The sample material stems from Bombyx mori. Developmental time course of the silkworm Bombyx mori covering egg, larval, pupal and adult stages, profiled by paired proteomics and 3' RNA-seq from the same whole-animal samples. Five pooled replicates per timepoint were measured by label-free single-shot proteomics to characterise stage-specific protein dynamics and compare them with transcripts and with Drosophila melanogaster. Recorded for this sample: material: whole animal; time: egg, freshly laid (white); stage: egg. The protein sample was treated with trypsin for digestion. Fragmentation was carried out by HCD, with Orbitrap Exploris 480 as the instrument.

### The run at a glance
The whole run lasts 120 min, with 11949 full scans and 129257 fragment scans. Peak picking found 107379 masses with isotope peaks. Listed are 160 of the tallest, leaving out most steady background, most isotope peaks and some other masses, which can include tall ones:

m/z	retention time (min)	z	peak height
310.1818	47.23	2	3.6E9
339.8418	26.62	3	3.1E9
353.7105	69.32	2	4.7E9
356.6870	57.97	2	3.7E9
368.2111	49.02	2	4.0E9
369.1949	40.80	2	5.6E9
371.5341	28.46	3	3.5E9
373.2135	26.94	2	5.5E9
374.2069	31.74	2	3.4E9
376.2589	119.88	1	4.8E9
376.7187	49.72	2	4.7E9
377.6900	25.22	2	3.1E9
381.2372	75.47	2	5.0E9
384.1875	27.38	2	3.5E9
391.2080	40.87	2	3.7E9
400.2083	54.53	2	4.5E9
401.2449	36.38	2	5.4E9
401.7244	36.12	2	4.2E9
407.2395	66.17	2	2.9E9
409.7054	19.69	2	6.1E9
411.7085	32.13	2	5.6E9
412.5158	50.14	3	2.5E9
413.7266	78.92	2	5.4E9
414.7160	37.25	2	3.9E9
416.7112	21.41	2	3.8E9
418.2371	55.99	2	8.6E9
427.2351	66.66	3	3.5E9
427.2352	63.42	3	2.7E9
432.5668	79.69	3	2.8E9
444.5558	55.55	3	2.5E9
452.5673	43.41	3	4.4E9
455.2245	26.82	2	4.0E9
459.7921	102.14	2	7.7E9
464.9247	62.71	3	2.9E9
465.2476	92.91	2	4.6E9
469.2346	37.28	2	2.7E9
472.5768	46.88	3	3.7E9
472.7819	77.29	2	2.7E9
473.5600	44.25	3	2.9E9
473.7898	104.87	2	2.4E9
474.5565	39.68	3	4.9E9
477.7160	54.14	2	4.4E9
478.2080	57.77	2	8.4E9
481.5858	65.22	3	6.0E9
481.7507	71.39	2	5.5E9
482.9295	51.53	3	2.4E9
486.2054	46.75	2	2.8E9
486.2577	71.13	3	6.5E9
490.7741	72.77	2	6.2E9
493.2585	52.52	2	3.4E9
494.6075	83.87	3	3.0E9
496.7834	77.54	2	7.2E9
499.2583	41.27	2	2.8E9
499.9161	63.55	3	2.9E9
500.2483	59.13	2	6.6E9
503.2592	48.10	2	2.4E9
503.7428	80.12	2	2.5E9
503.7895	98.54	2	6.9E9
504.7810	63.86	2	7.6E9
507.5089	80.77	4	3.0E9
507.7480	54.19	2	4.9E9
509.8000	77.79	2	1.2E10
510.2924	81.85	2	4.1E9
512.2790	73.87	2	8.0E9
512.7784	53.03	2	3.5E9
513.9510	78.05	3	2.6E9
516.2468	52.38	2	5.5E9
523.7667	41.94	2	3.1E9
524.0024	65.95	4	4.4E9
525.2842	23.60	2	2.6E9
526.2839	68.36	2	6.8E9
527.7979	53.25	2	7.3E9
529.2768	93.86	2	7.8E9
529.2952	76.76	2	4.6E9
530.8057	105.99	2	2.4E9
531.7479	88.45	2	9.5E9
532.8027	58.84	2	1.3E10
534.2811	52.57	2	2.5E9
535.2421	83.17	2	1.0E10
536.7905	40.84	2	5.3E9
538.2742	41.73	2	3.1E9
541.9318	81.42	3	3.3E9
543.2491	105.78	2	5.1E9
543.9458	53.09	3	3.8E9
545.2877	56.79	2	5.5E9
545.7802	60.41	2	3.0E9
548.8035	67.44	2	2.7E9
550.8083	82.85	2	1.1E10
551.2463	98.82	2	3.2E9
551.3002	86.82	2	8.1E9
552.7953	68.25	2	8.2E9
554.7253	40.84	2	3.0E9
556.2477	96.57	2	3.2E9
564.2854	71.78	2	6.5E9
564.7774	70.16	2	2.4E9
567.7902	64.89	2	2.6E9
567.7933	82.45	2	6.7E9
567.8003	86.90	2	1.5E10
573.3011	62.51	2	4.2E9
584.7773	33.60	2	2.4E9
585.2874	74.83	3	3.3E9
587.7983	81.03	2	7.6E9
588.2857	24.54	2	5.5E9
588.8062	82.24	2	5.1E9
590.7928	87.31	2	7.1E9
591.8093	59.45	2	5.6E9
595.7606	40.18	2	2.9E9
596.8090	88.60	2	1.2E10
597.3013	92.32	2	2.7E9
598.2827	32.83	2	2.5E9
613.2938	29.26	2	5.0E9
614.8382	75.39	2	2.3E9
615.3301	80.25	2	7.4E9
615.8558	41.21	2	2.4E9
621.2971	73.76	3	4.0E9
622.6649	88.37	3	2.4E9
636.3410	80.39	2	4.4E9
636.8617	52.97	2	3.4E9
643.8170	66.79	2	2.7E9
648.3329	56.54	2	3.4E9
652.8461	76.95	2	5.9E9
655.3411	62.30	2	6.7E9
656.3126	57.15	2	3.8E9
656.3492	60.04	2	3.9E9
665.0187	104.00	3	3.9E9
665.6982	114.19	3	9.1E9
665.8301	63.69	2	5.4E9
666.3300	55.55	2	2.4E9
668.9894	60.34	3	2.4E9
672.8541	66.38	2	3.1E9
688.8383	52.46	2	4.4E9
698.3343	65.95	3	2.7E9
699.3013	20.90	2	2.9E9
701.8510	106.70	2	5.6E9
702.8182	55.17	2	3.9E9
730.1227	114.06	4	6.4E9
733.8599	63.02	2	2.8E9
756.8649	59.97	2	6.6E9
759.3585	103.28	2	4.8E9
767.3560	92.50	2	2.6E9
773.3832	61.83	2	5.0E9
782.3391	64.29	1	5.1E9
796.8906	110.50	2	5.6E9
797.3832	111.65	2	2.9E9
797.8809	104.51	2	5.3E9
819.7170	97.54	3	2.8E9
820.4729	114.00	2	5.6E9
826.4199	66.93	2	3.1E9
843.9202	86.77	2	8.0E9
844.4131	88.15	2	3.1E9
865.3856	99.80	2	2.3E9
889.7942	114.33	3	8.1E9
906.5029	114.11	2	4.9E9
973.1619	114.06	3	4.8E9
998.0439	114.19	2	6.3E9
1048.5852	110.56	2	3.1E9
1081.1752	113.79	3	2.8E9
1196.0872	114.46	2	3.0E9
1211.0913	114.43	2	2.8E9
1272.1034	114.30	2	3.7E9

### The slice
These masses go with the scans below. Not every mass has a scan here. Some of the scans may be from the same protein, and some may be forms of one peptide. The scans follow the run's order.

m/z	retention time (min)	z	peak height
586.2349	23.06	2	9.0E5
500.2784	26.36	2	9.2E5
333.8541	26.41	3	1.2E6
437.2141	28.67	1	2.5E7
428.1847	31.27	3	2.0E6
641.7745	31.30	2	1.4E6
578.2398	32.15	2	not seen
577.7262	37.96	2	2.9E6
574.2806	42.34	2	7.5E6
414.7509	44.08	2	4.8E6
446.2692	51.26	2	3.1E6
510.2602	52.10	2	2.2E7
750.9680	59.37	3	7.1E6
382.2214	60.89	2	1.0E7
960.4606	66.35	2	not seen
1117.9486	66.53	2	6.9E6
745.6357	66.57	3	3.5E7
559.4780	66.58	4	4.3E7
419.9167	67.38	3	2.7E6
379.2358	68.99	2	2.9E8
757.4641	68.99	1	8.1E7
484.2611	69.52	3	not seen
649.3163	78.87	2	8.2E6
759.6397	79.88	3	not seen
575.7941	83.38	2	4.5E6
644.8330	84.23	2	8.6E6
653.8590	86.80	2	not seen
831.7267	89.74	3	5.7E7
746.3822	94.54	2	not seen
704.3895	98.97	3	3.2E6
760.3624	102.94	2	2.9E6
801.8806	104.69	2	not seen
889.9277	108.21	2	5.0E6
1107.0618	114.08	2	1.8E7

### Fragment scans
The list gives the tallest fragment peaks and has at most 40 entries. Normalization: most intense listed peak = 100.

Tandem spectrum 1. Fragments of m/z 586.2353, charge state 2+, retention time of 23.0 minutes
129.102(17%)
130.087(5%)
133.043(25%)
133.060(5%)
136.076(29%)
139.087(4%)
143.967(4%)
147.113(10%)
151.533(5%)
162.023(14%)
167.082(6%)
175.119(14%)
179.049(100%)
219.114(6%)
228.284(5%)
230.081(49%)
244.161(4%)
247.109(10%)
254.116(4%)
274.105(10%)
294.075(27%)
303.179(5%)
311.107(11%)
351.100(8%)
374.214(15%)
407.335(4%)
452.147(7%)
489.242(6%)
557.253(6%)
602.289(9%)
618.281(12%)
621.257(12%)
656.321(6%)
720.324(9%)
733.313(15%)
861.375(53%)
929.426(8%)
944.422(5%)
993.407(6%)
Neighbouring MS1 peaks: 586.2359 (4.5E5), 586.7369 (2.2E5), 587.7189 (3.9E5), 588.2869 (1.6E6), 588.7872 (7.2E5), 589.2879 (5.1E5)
Candidate: YM[Oxidation]GADEDAGAR
Est. probability: 0.99
Other possibilities: n/a
Identified fragments: imm(Y) (136.076), y1 (175.119), b2-CH4SO (247.109), y3 (303.179), b2 (311.107), y4 (374.214), y5 (489.242), y6 (618.281), y7 (733.313), y9 (861.375)

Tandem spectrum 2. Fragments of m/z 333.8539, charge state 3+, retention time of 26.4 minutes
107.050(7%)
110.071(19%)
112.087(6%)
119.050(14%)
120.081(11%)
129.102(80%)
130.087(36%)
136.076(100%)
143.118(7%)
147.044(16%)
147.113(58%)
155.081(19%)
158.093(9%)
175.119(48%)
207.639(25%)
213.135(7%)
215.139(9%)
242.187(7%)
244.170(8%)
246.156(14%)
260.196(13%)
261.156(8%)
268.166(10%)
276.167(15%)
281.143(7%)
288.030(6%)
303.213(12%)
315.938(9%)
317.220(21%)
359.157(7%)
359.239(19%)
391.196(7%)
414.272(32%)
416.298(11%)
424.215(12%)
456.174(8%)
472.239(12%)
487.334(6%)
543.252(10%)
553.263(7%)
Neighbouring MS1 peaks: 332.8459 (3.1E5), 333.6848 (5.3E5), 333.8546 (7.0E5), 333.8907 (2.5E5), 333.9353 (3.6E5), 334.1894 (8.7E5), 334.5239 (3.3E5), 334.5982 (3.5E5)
Candidate: IKDDNPGLK
Est. probability: 0.99
Other possibilities: n/a
Identified fragments: y1-H2O (129.102), y1-NH3 (130.087), y1 (147.113), y4++ (207.639), b2 (242.187), y2 (260.196), internal PGL (268.166), y3 (317.220), internal KDD (359.157), y4 (414.272), b4 (472.239)

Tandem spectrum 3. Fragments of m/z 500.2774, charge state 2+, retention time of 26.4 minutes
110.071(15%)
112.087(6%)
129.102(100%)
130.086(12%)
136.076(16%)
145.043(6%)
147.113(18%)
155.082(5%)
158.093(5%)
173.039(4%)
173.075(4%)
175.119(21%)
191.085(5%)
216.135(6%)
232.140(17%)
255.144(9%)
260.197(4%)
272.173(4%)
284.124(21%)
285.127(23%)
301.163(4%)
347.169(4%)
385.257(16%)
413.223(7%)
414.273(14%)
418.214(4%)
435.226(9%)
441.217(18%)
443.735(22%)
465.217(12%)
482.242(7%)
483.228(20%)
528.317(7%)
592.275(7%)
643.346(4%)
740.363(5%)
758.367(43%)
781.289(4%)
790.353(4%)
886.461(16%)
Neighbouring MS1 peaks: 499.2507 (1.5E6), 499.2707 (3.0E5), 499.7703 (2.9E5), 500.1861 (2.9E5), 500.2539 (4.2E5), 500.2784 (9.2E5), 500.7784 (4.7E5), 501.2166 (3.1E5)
Same neutral mass as scan 2, at another charge and at about the same time. Shared peaks include that scan's y1, y2 and y4.
Candidate: IKDDNPGLK
Est. probability: 0.99
Other possibilities: n/a
Identified fragments: y1-H2O (129.102), y1-NH3 (130.086), y1 (147.113), y2 (260.197), b5-NH3++ (285.127), y4 (414.273), b8-H2O++ (418.214), y8-NH3++ (435.226), y8++ (443.735), y5 (528.317), y6 (643.346), b7 (740.363), y7 (758.367), y8 (886.461)

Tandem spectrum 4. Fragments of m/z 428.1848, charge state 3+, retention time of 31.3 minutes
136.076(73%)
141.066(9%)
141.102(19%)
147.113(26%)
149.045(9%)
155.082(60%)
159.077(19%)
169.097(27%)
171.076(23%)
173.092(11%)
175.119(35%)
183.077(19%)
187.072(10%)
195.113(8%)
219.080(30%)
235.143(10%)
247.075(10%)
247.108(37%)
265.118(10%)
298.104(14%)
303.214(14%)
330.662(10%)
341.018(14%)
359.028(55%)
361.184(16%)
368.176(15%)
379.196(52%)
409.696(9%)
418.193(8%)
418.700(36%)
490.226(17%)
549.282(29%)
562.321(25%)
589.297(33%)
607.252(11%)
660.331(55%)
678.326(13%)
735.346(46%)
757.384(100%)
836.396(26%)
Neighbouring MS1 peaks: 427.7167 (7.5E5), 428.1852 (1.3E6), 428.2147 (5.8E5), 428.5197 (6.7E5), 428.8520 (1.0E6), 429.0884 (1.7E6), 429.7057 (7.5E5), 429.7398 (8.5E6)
Candidate: EADMTGEMDRK
Est. probability: 0.99
Other possibilities: n/a
Identified fragments: y1 (147.113), a2 (173.092), b2-H2O (183.077), b3-H2O (298.104), y2 (303.214), y5-H2O++ (330.662), y6++ (368.176), y7-H2O++ (409.696), y7++ (418.700), y4 (549.282), y5 (678.326), y6 (735.346), y7 (836.396)

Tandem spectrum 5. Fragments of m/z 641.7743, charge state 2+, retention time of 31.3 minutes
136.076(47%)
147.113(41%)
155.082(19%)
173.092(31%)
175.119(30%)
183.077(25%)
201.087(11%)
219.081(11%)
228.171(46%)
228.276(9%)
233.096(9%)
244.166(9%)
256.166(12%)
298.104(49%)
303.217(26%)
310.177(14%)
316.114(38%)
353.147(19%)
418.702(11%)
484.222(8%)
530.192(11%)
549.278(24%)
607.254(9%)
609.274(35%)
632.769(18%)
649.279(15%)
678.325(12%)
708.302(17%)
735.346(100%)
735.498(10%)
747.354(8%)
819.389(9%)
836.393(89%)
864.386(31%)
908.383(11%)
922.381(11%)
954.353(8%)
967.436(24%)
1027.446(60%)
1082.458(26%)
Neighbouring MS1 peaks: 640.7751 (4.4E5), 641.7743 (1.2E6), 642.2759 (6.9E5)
The same neutral mass as scan 4, in a different charge state and at about the same time. Recurring here: scan 4's y1, y2, y4, y5, y6, y7 and y7++.
Candidate: EADMTGEMDRK
Est. probability: 0.99
Other possibilities: n/a
Identified fragments: y1 (147.113), a2 (173.092), b2-H2O (183.077), b2 (201.087), internal MT (233.096), b3-H2O (298.104), y2 (303.217), b3 (316.114), y7++ (418.702), y8++ (484.222), b5-H2O (530.192), y4 (549.278), prec-H2O++ (632.769), y5 (678.325), y6 (735.346), y7 (836.393), y8 (967.436), y9 (1082.458)

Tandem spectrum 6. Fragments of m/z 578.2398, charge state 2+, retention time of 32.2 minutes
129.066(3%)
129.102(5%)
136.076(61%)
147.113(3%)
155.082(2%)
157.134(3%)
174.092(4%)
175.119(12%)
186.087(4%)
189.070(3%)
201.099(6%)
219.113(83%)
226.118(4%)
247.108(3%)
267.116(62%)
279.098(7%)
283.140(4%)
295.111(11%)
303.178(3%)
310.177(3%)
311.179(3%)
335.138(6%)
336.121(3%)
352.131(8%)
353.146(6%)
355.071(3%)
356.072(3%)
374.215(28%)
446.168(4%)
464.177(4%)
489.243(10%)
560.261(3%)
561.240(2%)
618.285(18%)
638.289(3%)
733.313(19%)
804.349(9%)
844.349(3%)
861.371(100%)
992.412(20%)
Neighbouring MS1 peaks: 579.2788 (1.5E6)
Compared with scan 1, this peptide measures about 15.99 Da lighter. The peaks in common include that scan's y1, y3, y4, y5, y6, y7 and y9. Moved by the same mass: scan 1's b2 to 295.111.
Candidate: YMGADEDAGAR
Est. probability: 0.99
Other possibilities: n/a
Identified fragments: internal GA (129.066), imm(Y) (136.076), y1 (175.119), internal MG (189.070), a2 (267.116), b2 (295.111), y3 (303.178), b3 (352.131), y4 (374.215), y5 (489.243), y6 (618.285), y7 (733.313), y8 (804.349), y9-NH3 (844.349), y9 (861.371), y10 (992.412)

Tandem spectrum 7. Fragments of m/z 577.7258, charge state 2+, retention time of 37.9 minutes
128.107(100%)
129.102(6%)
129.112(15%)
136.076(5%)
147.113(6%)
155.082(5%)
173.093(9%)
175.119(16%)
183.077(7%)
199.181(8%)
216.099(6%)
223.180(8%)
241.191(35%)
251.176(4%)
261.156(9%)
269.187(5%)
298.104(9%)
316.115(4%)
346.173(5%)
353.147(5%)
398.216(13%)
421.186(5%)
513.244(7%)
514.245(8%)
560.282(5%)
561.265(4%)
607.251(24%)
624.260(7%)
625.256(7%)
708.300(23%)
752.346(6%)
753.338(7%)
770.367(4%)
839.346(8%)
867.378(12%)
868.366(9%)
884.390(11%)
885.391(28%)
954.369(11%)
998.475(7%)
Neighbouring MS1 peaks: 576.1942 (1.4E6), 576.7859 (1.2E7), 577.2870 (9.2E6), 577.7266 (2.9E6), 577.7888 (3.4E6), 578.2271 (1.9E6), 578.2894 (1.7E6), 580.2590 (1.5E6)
Relative to scan 4, this peptide measures about 128.10 Da lighter. Shifted by that mass: scan 4's y2 to 175.119 (y1 here), y4 to 421.186 (y3 here), y6 to 607.251 (y5 here), y7 to 708.300 (y6 here).
Candidate: EADMTGEMDR
Est. probability: 0.99
Other possibilities: n/a
Identified fragments: imm(R) (129.112), a2 (173.093), y1 (175.119), b2-H2O (183.077), b3-H2O (298.104), b3 (316.115), y3 (421.186), y5 (607.251), y6 (708.300), y7 (839.346), y8 (954.369)

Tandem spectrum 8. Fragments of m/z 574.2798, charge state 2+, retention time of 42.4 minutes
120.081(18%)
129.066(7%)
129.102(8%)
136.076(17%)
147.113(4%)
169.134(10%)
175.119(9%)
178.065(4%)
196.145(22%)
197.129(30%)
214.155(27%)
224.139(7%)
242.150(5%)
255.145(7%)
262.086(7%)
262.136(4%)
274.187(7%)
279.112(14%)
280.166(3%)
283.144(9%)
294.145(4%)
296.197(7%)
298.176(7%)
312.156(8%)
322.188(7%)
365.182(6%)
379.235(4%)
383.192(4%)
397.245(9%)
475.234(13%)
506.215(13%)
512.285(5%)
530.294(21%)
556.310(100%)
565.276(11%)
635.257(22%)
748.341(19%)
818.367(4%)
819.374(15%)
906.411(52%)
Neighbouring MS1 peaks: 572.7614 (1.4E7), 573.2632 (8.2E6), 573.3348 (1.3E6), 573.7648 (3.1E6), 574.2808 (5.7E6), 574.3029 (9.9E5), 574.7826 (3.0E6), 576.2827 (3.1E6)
Candidate: QISALEC[Carbamidomethyl]NGR
Est. probability: 0.99
Other possibilities: n/a
Identified fragments: y1 (175.119), a2 (214.155), b2-H2O (224.139), b2 (242.150), b3-NH3 (312.156), b4-NH3 (383.192), y4 (506.215), prec-H2O++ (565.276), y5 (635.257), y6 (748.341), y7 (819.374), y8 (906.411)

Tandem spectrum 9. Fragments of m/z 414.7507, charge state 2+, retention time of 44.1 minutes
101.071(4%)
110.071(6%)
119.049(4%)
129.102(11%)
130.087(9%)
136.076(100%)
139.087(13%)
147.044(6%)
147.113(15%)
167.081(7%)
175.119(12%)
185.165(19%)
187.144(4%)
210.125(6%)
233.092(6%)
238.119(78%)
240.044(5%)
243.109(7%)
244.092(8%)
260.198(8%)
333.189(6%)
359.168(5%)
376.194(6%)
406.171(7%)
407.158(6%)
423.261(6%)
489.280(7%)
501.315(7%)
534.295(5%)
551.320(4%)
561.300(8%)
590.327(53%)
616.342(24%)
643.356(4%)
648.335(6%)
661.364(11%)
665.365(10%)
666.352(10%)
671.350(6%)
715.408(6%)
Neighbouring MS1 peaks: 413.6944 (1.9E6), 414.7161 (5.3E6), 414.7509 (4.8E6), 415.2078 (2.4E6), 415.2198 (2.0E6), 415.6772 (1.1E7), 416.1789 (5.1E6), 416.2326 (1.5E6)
Candidate: LVDQVVR
Est. probability: 0.85
Other possibilities: VIDPKTR (confidence 0.05)
Identified fragments, taking the likeliest candidate: imm(Q) (101.071), y1 (175.119), a2 (185.165), y4 (501.315), y5 (616.342), y6 (715.408)

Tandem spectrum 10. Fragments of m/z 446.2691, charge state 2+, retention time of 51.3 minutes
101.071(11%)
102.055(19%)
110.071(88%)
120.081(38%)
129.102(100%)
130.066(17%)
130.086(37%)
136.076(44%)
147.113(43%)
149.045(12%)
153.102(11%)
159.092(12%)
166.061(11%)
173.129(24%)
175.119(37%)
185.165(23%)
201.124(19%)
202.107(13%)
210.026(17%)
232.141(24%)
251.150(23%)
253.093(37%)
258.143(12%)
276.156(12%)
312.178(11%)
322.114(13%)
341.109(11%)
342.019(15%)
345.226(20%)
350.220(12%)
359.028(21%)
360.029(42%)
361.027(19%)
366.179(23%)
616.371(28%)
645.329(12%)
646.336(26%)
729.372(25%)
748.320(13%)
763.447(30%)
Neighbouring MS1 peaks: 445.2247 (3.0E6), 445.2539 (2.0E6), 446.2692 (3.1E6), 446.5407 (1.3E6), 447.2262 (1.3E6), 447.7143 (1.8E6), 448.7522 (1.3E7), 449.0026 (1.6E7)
Candidate: KFGGLLEK
Est. probability: 0.90
Other possibilities: n/a
Identified fragments: imm(E) (102.055), imm(F) (120.081), y1-H2O (129.102), y1-NH3 (130.086), y1 (147.113), y2-H2O (258.143), y2 (276.156), b6 (616.371), y7 (763.447)

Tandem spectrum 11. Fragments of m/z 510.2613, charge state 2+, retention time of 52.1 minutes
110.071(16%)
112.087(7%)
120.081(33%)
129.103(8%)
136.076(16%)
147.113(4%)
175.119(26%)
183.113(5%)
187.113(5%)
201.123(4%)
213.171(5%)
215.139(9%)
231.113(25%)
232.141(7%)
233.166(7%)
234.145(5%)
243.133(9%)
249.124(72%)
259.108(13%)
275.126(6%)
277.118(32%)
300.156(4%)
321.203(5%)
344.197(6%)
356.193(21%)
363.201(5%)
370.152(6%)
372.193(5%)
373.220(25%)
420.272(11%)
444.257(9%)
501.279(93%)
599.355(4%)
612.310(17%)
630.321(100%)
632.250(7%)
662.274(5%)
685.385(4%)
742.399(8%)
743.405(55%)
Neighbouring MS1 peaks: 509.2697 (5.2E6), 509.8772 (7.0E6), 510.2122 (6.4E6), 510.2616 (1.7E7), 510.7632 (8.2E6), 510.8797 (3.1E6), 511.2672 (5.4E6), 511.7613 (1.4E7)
Candidate: EFIEGAPTR
Est. probability: 0.99
Other possibilities: n/a
Identified fragments: imm(R-NH3) (112.087), imm(F) (120.081), y1 (175.119), internal IE-CO (215.139), internal IE (243.133), a2 (249.124), b2-H2O (259.108), b2 (277.118), internal IEG (300.156), y3-NH3 (356.193), y7-H2O++ (363.201), b3-H2O (372.193), y3 (373.220), y4 (444.257), y5 (501.279), y6-H2O (612.310), y6 (630.321), y7 (743.405)

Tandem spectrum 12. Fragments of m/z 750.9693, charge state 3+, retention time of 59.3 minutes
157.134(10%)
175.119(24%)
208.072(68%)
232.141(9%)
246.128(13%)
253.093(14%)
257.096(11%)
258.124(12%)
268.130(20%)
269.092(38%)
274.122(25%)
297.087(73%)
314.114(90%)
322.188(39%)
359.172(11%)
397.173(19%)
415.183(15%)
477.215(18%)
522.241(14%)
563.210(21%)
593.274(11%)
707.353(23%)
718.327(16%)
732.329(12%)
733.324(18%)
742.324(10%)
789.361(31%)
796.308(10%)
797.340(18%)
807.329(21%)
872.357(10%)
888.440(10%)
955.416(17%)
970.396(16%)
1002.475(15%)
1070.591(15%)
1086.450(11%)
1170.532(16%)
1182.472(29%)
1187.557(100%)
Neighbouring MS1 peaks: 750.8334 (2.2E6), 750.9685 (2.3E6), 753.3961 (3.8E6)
Candidate: LC[Carbamidomethyl]TM[Oxidation]GDTHHPDYPFHDEY
Est. probability: 0.90
Other possibilities: n/a
Identified fragments: a2 (246.128), b2 (274.122), y4 (563.210), y6 (807.329), y7 (970.396), y9 (1182.472)

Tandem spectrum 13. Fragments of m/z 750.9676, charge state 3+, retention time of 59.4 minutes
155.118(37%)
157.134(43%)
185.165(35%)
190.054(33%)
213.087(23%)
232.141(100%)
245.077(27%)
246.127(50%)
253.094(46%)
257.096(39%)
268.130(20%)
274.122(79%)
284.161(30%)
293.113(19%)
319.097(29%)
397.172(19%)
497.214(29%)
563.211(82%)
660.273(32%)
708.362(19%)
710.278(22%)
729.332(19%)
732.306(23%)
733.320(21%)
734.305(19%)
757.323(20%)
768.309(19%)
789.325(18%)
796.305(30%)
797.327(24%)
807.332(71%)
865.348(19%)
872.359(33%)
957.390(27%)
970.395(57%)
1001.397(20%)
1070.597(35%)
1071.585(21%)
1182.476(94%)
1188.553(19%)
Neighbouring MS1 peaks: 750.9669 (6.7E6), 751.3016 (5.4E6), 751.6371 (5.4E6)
The same precursor as scan 12 and at about the same time. Recurring here: scan 12's b2, y4, y6, y7 and y9.
Candidate: LC[Carbamidomethyl]TM[Oxidation]GDTHHPDYPFHDEY
Est. probability: 0.90
Other possibilities: n/a
Identified fragments: a2 (246.127), b2 (274.122), y2-H2O (293.113), internal PFHD (497.214), y4 (563.211), y10++ (660.273), y5 (710.278), y6-H2O (789.325), y6 (807.332), y14++ (865.348), y7 (970.395), y9 (1182.476)

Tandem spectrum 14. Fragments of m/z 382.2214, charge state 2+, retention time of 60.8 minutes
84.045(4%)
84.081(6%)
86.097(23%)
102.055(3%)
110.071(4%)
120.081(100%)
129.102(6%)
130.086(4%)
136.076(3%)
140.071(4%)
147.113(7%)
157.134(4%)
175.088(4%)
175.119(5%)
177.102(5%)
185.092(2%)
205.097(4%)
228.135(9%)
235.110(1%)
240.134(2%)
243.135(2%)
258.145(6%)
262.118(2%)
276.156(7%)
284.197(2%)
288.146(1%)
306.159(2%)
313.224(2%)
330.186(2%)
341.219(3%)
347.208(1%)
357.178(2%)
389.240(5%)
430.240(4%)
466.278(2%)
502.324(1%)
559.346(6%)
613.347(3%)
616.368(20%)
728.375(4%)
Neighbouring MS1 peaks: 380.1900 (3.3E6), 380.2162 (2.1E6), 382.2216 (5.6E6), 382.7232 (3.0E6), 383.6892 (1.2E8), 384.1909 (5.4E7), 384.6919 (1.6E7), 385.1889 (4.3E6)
Candidate: FGGLLEK
Est. probability: 0.99
Other possibilities: n/a
Identified fragments: imm(E-H2O) (84.045), imm(K-NH3) (84.081), imm(L/I) (86.097), imm(E) (102.055), imm(F) (120.081), y1-H2O (129.102), y1-NH3 (130.086), y1 (147.113), a2 (177.102), b2 (205.097), internal GGL (228.135), internal LE (243.135), y2-H2O (258.145), b3 (262.118), y2 (276.156), internal GLL (284.197), internal GGLL (341.219), y3 (389.240), y4 (502.324), y5 (559.346), y6 (616.368)

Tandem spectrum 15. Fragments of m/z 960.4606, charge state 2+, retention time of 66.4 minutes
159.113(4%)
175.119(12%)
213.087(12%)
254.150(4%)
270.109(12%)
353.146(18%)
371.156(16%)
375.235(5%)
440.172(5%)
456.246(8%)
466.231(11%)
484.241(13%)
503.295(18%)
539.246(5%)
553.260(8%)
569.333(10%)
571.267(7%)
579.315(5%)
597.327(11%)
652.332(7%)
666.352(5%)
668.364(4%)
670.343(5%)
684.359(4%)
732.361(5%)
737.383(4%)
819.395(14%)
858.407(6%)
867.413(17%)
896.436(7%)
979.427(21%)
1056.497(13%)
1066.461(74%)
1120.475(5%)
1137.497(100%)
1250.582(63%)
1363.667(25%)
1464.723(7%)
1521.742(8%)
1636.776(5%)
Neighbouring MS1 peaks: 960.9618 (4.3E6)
Candidate: VSPDGTLLASC[Carbamidomethyl]SNDQTVR
Est. probability: 0.99
Other possibilities: n/a
Identified fragments: a2 (159.113), y1 (175.119), internal PD (213.087), internal PDG (270.109), internal PDGT (371.156), y3 (375.235), internal PDGTL (484.241), y4 (503.295), b6-H2O (539.246), internal PDGTLL (597.327), b7-H2O (652.332), b7 (670.343), y6 (732.361), y7 (819.395), y16-H2O++ (858.407), y16++ (867.413), y8 (979.427), y9 (1066.461), y10-NH3 (1120.475), y10 (1137.497), y11 (1250.582), y12 (1363.667), y13 (1464.723), y14 (1521.742), y15 (1636.776)

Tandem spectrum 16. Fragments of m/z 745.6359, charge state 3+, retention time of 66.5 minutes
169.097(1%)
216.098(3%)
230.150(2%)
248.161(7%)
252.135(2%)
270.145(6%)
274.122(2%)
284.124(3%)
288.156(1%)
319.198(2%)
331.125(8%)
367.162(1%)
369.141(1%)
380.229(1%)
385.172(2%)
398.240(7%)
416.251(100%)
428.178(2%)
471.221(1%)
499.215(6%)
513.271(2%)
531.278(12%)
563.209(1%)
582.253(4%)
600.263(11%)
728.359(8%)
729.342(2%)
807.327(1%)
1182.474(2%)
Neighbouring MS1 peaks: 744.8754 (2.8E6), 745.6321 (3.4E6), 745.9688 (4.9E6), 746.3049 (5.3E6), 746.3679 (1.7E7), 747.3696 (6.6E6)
Against scan 13, this peptide measures about 16.00 Da lighter. Recurring here: scan 13's b2, y4, y6 and y9.
Candidate: LC[Carbamidomethyl]TMGDTHHPDYPFHDEY
Est. probability: 0.60
Other possibilities: n/a
Identified fragments: b2 (274.122), y4 (563.209), y6 (807.327), y9 (1182.474)

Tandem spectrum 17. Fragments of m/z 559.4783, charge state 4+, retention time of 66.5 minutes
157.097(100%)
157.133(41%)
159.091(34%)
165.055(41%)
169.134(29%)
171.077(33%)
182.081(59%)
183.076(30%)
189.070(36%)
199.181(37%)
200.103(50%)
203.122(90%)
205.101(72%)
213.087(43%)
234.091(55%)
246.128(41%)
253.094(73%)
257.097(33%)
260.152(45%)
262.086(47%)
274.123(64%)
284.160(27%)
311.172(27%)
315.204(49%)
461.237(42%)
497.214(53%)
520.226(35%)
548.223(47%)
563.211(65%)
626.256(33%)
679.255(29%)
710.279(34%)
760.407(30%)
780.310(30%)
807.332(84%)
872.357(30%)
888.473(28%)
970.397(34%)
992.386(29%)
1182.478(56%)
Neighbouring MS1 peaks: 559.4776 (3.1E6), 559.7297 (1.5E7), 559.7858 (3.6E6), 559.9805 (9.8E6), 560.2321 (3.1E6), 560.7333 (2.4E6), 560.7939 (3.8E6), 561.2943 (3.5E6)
Against scan 13, this peptide measures about 16.00 Da lighter. Shared peaks include that scan's b2, y4, y5, y6, y7 and y9.
Candidate: LC[Carbamidomethyl]TMGDTHHPDYPFHDEY
Est. probability: 0.90
Other possibilities: n/a
Identified fragments: y1 (182.081), a2 (246.128), b2 (274.123), internal PFHD (497.214), y4 (563.211), internal PFHDE (626.256), y5 (710.279), y6 (807.332), y7 (970.397), y9 (1182.478)

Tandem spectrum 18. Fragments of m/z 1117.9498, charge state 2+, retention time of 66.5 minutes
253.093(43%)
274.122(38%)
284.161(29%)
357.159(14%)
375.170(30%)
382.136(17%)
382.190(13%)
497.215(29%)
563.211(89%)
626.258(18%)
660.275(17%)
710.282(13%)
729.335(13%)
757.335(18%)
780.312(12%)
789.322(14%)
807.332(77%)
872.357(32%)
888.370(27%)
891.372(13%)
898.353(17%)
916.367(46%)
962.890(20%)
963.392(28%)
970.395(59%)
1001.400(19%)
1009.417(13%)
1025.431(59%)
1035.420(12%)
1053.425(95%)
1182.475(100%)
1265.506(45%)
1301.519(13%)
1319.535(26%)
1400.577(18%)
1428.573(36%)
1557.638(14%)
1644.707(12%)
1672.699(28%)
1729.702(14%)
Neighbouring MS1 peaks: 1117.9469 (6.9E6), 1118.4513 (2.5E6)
Same neutral mass as scan 17, at another charge and at about the same time. Recurring here: that scan's b2, y4, y5, y6, y7 and y9.
Candidate: LC[Carbamidomethyl]TMGDTHHPDYPFHDEY
Est. probability: 0.99
Other possibilities: n/a
Identified fragments: internal HD (253.093), b2 (274.122), b3-H2O (357.159), b3 (375.170), internal HDE (382.136), internal PFH (382.190), internal PFHD (497.215), y4 (563.211), internal PFHDE (626.258), y10++ (660.275), y5 (710.282), internal PDYPFH (757.335), y6-H2O (789.322), y6 (807.332), a8 (888.370), b8-H2O (898.353), b8 (916.367), b16++ (962.890), b16++ iso1 (963.392), y7 (970.395), a9 (1025.431), b9-H2O (1035.420), b9 (1053.425), y9 (1182.475), b11 (1265.506), y10-H2O (1301.519), y10 (1319.535), a12 (1400.577), b12 (1428.573), y12 (1557.638), b14 (1672.699), y14 (1729.702)

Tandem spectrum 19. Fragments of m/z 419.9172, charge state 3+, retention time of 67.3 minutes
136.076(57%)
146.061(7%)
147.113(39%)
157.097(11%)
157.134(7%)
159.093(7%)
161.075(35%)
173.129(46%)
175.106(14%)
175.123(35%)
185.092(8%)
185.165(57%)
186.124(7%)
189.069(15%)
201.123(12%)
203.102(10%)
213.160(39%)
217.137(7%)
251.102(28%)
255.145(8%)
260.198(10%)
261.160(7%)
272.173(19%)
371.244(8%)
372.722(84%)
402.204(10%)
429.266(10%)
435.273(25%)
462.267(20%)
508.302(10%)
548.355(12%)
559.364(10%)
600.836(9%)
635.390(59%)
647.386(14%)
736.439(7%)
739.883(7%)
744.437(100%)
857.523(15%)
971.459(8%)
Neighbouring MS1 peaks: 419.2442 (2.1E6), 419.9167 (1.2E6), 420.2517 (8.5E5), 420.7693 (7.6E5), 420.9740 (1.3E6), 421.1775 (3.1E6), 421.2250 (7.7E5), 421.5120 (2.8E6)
Candidate: GMIVIPK[Carbamidomethyl]SVTR
Est. probability: 0.90
Other possibilities: n/a
Identified fragments: a2 (161.075), b2 (189.069), y6++ (372.722), y7++ (429.266), y4 (462.267), y5 (647.386), y6 (744.437), y7 (857.523)

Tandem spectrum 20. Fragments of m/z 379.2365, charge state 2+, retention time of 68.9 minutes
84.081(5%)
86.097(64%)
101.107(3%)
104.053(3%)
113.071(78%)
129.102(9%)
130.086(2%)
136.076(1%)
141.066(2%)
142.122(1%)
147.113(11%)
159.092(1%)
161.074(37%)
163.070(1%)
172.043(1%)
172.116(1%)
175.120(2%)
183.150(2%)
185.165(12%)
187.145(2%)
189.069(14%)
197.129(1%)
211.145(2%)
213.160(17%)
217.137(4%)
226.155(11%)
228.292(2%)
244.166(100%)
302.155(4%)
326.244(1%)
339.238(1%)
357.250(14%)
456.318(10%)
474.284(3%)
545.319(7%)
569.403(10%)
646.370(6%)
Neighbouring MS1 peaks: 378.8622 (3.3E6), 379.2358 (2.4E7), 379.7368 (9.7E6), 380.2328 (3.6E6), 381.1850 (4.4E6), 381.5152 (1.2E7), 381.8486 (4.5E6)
Relative to scan 19, this peptide measures about 500.27 Da lighter. The peaks in common include that scan's b2. Shifted by that mass: that scan's y5 to 147.113 (y1 here), y6 to 244.166 (y2 here), y7 to 357.250 (y3 here).
Candidate: GMIVIPK
Est. probability: 0.99
Other possibilities: n/a
Identified fragments: imm(K-NH3) (84.081), imm(L/I) (86.097), imm(K) (101.107), imm(M) (104.053), y1-H2O (129.102), y1-NH3 (130.086), y1 (147.113), a2 (161.074), internal IP-CO (183.150), internal IV-CO (185.165), b2 (189.069), internal IP (211.145), internal IV (213.160), y2-H2O (226.155), y2 (244.166), b3 (302.155), internal IVI (326.244), y3-H2O (339.238), y3 (357.250), y4 (456.318), y5 (569.403)

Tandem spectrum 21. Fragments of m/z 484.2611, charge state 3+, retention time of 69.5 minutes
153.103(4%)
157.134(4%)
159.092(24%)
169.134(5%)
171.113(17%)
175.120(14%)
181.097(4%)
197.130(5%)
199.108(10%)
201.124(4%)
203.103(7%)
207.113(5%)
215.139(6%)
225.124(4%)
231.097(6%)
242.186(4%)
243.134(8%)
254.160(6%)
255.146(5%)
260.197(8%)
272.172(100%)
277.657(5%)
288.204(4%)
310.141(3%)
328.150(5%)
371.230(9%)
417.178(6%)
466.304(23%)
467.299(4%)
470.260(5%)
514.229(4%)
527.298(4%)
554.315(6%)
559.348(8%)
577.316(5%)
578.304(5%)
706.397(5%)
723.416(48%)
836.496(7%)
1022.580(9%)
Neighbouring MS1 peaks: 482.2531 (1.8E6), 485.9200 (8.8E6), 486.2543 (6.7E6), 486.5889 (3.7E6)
Candidate: TPTEWIPRPPEK
Est. probability: 0.90
Other possibilities: n/a
Identified fragments: imm(W) (159.092), a2 (171.113), b2-H2O (181.097), b2 (199.108), internal PTE-H2O (310.141), internal PTE (328.150), internal TEW (417.178), y4 (470.260), internal PTEW (514.229), y6 (723.416), y7 (836.496), y8 (1022.580)

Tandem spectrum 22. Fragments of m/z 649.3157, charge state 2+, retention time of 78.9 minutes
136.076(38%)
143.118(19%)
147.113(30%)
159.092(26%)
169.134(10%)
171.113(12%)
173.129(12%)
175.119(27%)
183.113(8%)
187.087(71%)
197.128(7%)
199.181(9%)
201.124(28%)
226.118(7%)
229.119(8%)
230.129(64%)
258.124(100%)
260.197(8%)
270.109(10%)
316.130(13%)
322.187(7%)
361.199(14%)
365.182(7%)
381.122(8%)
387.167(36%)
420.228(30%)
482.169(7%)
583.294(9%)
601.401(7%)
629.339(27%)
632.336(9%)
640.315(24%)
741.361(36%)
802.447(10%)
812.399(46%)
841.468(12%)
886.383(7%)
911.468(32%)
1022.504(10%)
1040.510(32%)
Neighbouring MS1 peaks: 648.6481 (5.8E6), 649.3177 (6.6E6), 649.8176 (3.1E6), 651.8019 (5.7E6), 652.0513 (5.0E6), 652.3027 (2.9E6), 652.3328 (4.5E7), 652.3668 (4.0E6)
Candidate: AWEVATGYC[Carbamidomethyl]IK
Est. probability: 0.99
Other possibilities: n/a
Identified fragments: imm(Y) (136.076), internal VA-CO (143.118), y1 (147.113), imm(W) (159.092), internal VA (171.113), internal EV-CO (201.124), internal EV (229.119), a2 (230.129), b2 (258.124), y2 (260.197), internal WE (316.130), internal GYC[Carbamidomethyl] (381.122), b3 (387.167), y3 (420.228), internal TGYC[Carbamidomethyl] (482.169), y4 (583.294), y5 (640.315), y6 (741.361), y7 (812.399), y8 (911.468), y9-H2O (1022.504), y9 (1040.510)

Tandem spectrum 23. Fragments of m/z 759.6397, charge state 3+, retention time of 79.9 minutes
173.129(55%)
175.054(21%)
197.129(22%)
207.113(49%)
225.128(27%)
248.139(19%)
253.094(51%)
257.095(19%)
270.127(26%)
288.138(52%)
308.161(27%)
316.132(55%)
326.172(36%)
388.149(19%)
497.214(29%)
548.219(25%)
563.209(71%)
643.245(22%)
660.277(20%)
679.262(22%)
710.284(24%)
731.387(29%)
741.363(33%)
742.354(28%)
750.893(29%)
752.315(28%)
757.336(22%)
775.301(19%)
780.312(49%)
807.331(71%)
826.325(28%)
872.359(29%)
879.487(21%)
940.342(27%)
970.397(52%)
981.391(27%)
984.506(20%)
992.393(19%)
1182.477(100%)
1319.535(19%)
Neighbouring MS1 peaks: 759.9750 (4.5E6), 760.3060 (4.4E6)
Candidate: [Acetyl]-LC[Carbamidomethyl]TMGDTHHPDYPFHDEY
Est. probability: 0.35
Other possibilities: n/a
Identified fragments: a2 (288.138), b2 (316.132), internal PFHD (497.214), b4 (548.219), y4 (563.209), y10++ (660.277), y5 (710.284), internal PDYPFH (757.336), y6 (807.331), y7 (970.397), y16++ (981.391), y9 (1182.477), y10 (1319.535)

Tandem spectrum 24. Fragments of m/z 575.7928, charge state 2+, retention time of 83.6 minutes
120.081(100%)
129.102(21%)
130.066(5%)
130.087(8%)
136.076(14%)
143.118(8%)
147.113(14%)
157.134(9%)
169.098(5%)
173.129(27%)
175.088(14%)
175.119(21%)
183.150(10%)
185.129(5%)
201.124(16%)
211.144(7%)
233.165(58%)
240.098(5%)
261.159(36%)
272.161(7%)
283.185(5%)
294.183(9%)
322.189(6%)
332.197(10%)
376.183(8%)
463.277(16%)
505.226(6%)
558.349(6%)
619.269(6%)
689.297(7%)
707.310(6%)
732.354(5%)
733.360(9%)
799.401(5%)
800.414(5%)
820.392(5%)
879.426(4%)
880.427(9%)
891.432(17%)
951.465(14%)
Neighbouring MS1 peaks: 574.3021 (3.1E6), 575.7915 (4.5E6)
Candidate: SLAFLEEADR
Est. probability: 0.99
Other possibilities: n/a
Identified fragments: imm(F) (120.081), a2 (173.129), y1 (175.119), b2 (201.124), b3 (272.161), internal LAF (332.197), y5 (619.269), y6 (732.354), y7 (879.426)

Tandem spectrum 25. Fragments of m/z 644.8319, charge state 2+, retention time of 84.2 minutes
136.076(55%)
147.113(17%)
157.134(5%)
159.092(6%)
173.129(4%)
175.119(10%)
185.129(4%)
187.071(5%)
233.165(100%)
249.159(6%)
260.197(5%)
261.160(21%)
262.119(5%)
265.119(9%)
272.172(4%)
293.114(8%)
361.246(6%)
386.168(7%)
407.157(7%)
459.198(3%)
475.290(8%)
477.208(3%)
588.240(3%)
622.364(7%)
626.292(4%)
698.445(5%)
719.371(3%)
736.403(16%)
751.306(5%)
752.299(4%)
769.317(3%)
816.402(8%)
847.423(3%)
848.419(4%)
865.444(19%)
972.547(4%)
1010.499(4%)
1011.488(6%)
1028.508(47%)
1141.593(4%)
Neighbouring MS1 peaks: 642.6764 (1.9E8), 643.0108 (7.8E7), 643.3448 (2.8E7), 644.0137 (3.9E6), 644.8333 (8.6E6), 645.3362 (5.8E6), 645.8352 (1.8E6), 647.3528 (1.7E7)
Candidate: FIYENFNTIK
Est. probability: 0.99
Other possibilities: n/a
Identified fragments: imm(Y) (136.076), y1 (147.113), a2 (233.165), y2 (260.197), b2 (261.160), internal NF (262.119), internal YE-CO (265.119), internal YE (293.114), y3 (361.246), internal YEN (407.157), y4 (475.290), internal NFNT (477.208), y5 (622.364), y6-NH3 (719.371), y6 (736.403), y7-NH3 (848.419), y7 (865.444), y8-H2O (1010.499), y8-NH3 (1011.488), y8 (1028.508), y9 (1141.593)

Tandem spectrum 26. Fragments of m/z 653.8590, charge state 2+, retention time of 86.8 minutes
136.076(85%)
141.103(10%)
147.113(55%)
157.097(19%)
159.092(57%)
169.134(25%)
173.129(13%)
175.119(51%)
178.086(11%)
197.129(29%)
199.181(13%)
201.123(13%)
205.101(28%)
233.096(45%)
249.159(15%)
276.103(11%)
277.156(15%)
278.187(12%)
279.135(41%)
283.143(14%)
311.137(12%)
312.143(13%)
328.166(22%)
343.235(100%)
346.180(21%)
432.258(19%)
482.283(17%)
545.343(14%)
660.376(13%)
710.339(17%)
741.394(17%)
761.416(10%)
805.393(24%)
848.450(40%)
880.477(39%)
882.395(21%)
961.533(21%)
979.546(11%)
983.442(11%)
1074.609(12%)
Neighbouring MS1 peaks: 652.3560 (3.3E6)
Candidate: TMLISTN[Deamidated]GSIIR
Est. probability: 0.99
Other possibilities: n/a
Identified fragments: y1 (175.119), a2 (205.101), b2 (233.096), b3-H2O (328.166), b3 (346.180), y5 (545.343), y7 (761.416), y8 (848.450), y9 (961.533), y10 (1074.609)

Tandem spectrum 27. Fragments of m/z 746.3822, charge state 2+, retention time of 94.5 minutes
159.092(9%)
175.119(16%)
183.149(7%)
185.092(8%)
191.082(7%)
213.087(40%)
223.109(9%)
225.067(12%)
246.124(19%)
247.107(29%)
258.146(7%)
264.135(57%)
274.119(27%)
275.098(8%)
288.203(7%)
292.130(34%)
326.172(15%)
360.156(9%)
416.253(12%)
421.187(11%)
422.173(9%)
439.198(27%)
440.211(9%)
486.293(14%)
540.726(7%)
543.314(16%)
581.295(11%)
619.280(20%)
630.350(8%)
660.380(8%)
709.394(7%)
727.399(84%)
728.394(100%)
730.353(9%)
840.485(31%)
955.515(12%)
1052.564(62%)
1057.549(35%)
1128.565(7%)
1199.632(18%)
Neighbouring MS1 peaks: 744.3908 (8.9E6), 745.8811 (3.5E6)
Candidate: QYFPDLPSGPLEK selected as M+1
Est. probability: 0.99
Other possibilities: n/a
Identified fragments: internal PS (185.092), internal PD (213.087), y2-H2O (258.146), a2 (264.135), b2-H2O (274.119), b2 (292.130), internal PDL (326.172), internal FPD (360.156), b3-H2O (421.187), b3-NH3 (422.173), b3 (439.198), y4 (486.293), y5 (543.314), internal PSGPLE (581.295), y6 (630.350), y7-H2O (709.394), y7 (727.399), y8 (840.485), y9 (955.515), y10 (1052.564), y11 (1199.632)

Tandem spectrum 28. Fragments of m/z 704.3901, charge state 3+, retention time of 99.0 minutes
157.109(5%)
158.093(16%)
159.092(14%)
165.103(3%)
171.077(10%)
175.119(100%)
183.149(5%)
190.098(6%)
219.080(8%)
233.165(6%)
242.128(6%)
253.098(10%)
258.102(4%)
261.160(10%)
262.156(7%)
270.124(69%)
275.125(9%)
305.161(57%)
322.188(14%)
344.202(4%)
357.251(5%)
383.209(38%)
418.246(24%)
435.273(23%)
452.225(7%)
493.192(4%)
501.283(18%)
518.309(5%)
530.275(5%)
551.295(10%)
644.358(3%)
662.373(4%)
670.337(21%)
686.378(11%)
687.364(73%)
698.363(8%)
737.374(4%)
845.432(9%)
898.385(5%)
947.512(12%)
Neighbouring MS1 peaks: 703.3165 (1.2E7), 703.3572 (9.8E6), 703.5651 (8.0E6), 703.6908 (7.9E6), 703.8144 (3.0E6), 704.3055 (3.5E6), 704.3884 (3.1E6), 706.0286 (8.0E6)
Candidate: unassigned

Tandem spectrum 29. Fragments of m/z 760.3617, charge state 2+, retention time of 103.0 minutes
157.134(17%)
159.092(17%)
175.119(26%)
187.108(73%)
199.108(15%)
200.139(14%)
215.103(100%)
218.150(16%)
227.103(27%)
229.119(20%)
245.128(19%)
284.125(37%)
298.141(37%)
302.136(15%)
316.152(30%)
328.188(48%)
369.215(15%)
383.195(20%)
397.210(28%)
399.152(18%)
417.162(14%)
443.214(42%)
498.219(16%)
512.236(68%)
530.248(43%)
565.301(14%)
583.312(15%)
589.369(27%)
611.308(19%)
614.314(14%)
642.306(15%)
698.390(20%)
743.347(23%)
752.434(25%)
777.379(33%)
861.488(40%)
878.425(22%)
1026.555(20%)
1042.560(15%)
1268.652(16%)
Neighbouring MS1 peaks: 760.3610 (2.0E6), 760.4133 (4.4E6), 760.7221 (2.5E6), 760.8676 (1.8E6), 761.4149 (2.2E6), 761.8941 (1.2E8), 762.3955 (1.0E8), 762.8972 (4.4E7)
Candidate: [Gln->pyro-Glu]-QFVFHTPDFEAAK
Est. probability: 0.90
Other possibilities: n/a
Identified fragments: y2-H2O (200.139), y2 (218.150), y5 (565.301), a5 (614.314), b5 (642.306), b6 (743.347), y7 (777.379), y8 (878.425)

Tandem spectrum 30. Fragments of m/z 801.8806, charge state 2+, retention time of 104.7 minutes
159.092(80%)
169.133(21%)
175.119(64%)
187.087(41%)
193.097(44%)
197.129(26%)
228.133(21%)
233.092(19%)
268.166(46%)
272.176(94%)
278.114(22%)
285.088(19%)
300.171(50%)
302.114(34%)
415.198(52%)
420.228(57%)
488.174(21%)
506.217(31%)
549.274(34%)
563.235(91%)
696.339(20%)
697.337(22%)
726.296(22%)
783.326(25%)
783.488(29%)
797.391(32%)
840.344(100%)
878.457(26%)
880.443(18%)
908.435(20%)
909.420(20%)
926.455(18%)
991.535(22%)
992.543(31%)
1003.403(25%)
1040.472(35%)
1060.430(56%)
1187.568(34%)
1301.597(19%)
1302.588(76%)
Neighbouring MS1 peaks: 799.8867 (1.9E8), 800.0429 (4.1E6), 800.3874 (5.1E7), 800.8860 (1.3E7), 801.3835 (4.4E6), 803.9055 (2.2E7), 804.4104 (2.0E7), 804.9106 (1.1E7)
Candidate: LWDFNQTFEC[Carbamidomethyl]IK selected as M+2
Est. probability: 0.80
Other possibilities: LWDFN[Deamidated]QTFEC[Carbamidomethyl]IK selected as M+1 (confidence 0.15)
Identified fragments, taking the likeliest candidate: imm(W) (159.092), a2 (272.176), b2 (300.171), b3 (415.198), y3 (420.228), y4 (549.274), y5 (696.339), y5 iso1 (697.337), y6 (797.391), y10 (1301.597)

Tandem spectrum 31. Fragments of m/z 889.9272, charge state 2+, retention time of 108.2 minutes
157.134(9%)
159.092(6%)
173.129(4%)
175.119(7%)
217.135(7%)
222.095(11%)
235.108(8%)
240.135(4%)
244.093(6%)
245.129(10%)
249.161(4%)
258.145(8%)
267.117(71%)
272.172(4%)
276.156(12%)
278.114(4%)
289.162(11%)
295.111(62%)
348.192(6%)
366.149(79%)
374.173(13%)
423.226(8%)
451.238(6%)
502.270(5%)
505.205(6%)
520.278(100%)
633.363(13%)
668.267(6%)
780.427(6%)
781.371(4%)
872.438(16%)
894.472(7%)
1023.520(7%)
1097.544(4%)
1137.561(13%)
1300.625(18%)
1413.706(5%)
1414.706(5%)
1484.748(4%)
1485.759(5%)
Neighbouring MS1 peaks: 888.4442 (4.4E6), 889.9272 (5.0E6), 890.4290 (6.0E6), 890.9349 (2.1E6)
Candidate: MYAIYNENFLPFEK
Est. probability: 0.99
Other possibilities: n/a
Identified fragments: internal PF-CO (217.135), internal YA (235.108), internal NE (244.093), internal PF (245.129), y2-H2O (258.145), a2 (267.117), y2 (276.156), internal YN (278.114), b2 (295.111), internal YAI (348.192), b3 (366.149), internal PFE (374.173), y3 (423.226), y4-H2O (502.270), internal NENF (505.205), y4 (520.278), y5 (633.363), y6 (780.427), y7 (894.472), y8 (1023.520), y9 (1137.561), y10 (1300.625), y11 (1413.706), y11 iso1 (1414.706), y12 (1484.748), y12 iso1 (1485.759)

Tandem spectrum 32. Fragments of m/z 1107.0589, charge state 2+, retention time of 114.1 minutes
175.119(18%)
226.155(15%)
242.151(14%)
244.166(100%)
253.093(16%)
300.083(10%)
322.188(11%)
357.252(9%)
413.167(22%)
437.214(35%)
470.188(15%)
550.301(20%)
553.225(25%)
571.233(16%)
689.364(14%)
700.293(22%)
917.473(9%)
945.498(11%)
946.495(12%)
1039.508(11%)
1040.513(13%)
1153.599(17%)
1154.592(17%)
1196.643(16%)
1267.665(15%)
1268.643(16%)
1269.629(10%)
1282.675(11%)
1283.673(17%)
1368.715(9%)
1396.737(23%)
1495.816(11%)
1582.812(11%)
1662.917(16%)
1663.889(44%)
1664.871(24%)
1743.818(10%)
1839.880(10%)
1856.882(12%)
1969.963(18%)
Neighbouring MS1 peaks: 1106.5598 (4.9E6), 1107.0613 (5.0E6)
Candidate: IQENFNVFDFQLTLEDIK
Est. probability: 0.60
Other possibilities: n/a
Identified fragments: b2 (242.151), y11 (1368.715)

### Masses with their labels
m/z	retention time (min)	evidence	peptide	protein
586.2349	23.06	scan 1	YM[Oxidation]GADEDAGAR	Acyl-coenzyme A oxidase (A0A8R2LY50)
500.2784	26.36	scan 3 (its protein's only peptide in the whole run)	IKDDNPGLK	HMG box domain-containing protein (A0A8R2ANY9) (rests on one peptide)
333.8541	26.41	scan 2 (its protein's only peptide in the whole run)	IKDDNPGLK	HMG box domain-containing protein (A0A8R2ANY9) (rests on one peptide)
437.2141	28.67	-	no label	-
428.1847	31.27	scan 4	EADMTGEMDRK	Lissencephaly-1 homolog (A0A8R2QT64)
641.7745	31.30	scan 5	EADMTGEMDRK	Lissencephaly-1 homolog (A0A8R2QT64)
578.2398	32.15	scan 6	YMGADEDAGAR	Acyl-coenzyme A oxidase (A0A8R2LY50)
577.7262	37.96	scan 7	EADMTGEMDR	Lissencephaly-1 homolog (A0A8R2QT64)
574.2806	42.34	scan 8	QISALEC[Carbamidomethyl]NGR	NADP-dependent oxidoreductase domain-containing protein (A0A8R2ALZ1)
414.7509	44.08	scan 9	LVDQVVR	WD40 protein (Q2F5U4)
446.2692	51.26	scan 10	KFGGLLEK	Lissencephaly-1 homolog (A0A8R2QT64)
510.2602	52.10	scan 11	EFIEGAPTR	Lissencephaly-1 homolog (A0A8R2QT64)
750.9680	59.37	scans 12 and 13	LC[Carbamidomethyl]TM[Oxidation]GDTHHPDYPFHDEY	NADP-dependent oxidoreductase domain-containing protein (A0A8R2ALZ1)
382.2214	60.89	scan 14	FGGLLEK	Lissencephaly-1 homolog (A0A8R2QT64)
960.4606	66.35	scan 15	VSPDGTLLASC[Carbamidomethyl]SNDQTVR	Lissencephaly-1 homolog (A0A8R2QT64)
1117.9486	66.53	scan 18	LC[Carbamidomethyl]TMGDTHHPDYPFHDEY	NADP-dependent oxidoreductase domain-containing protein (A0A8R2ALZ1)
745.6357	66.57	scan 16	LC[Carbamidomethyl]TMGDTHHPDYPFHDEY (uncertain)	NADP-dependent oxidoreductase domain-containing protein (A0A8R2ALZ1), if the peptide is right
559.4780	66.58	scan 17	LC[Carbamidomethyl]TMGDTHHPDYPFHDEY	NADP-dependent oxidoreductase domain-containing protein (A0A8R2ALZ1)
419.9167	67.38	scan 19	GMIVIPK[Carbamidomethyl]SVTR	NADP-dependent oxidoreductase domain-containing protein (A0A8R2ALZ1)
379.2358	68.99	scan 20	GMIVIPK	NADP-dependent oxidoreductase domain-containing protein (A0A8R2ALZ1)
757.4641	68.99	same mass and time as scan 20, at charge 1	GMIVIPK	NADP-dependent oxidoreductase domain-containing protein (A0A8R2ALZ1)
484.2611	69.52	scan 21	TPTEWIPRPPEK	Lissencephaly-1 homolog (A0A8R2QT64)
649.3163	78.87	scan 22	AWEVATGYC[Carbamidomethyl]IK	Lissencephaly-1 homolog (A0A8R2QT64)
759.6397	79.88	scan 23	[Acetyl]-LC[Carbamidomethyl]TMGDTHHPDYPFHDEY (only a guess)	NADP-dependent oxidoreductase domain-containing protein (A0A8R2ALZ1), if the peptide is right
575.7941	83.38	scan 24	SLAFLEEADR	Acyl-coenzyme A oxidase (A0A8R2LY50)
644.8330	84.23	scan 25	FIYENFNTIK	Acyl-coenzyme A oxidase (A0A8R2LY50)
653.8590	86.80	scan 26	TMLISTN[Deamidated]GSIIR	WD40 protein (Q2F5U4)
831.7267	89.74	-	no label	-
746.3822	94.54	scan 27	QYFPDLPSGPLEK selected as M+1	Acyl-coenzyme A oxidase (A0A8R2LY50)
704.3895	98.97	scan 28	no label	-
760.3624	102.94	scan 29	[Gln->pyro-Glu]-QFVFHTPDFEAAK	Acyl-coenzyme A oxidase (A0A8R2LY50)
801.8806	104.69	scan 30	LWDFNQTFEC[Carbamidomethyl]IK selected as M+2 (uncertain)	Lissencephaly-1 homolog (A0A8R2QT64)
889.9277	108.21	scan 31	MYAIYNENFLPFEK	Acyl-coenzyme A oxidase (A0A8R2LY50)
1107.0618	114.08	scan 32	IQENFNVFDFQLTLEDIK (uncertain)	NADP-dependent oxidoreductase domain-containing protein (A0A8R2ALZ1), if the peptide is right

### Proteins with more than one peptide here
- Scans 1, 6, 24, 25, 27, 29 and 31: 6 peptides of Acyl-coenzyme A oxidase (A0A8R2LY50). These scans cover residues 75-87, 101-110, 145-158, 245-257, 448-458 and 544-553 of its 754 residues.
- Scans 4, 5, 7, 10, 11, 14, 15, 21, 22 and 30: 9 peptides of Lissencephaly-1 homolog (A0A8R2QT64). These scans cover residues 36-53, 78-86, 90-101, 176-187, 219-229 and 243-260 of its 411 residues.
- Scans 8, 12, 13, 17, 18, 19 and 20: 4 peptides of NADP-dependent oxidoreductase domain-containing protein (A0A8R2ALZ1). These scans cover residues 257-267 and 288-315 of its 315 residues. Scans 16, 23 and 32 may belong here too.
- Scans 9 and 26: 2 peptides of WD40 protein (692918, Q2F5U4). These scans cover residues 4-10 and 209-220 of its 315 residues.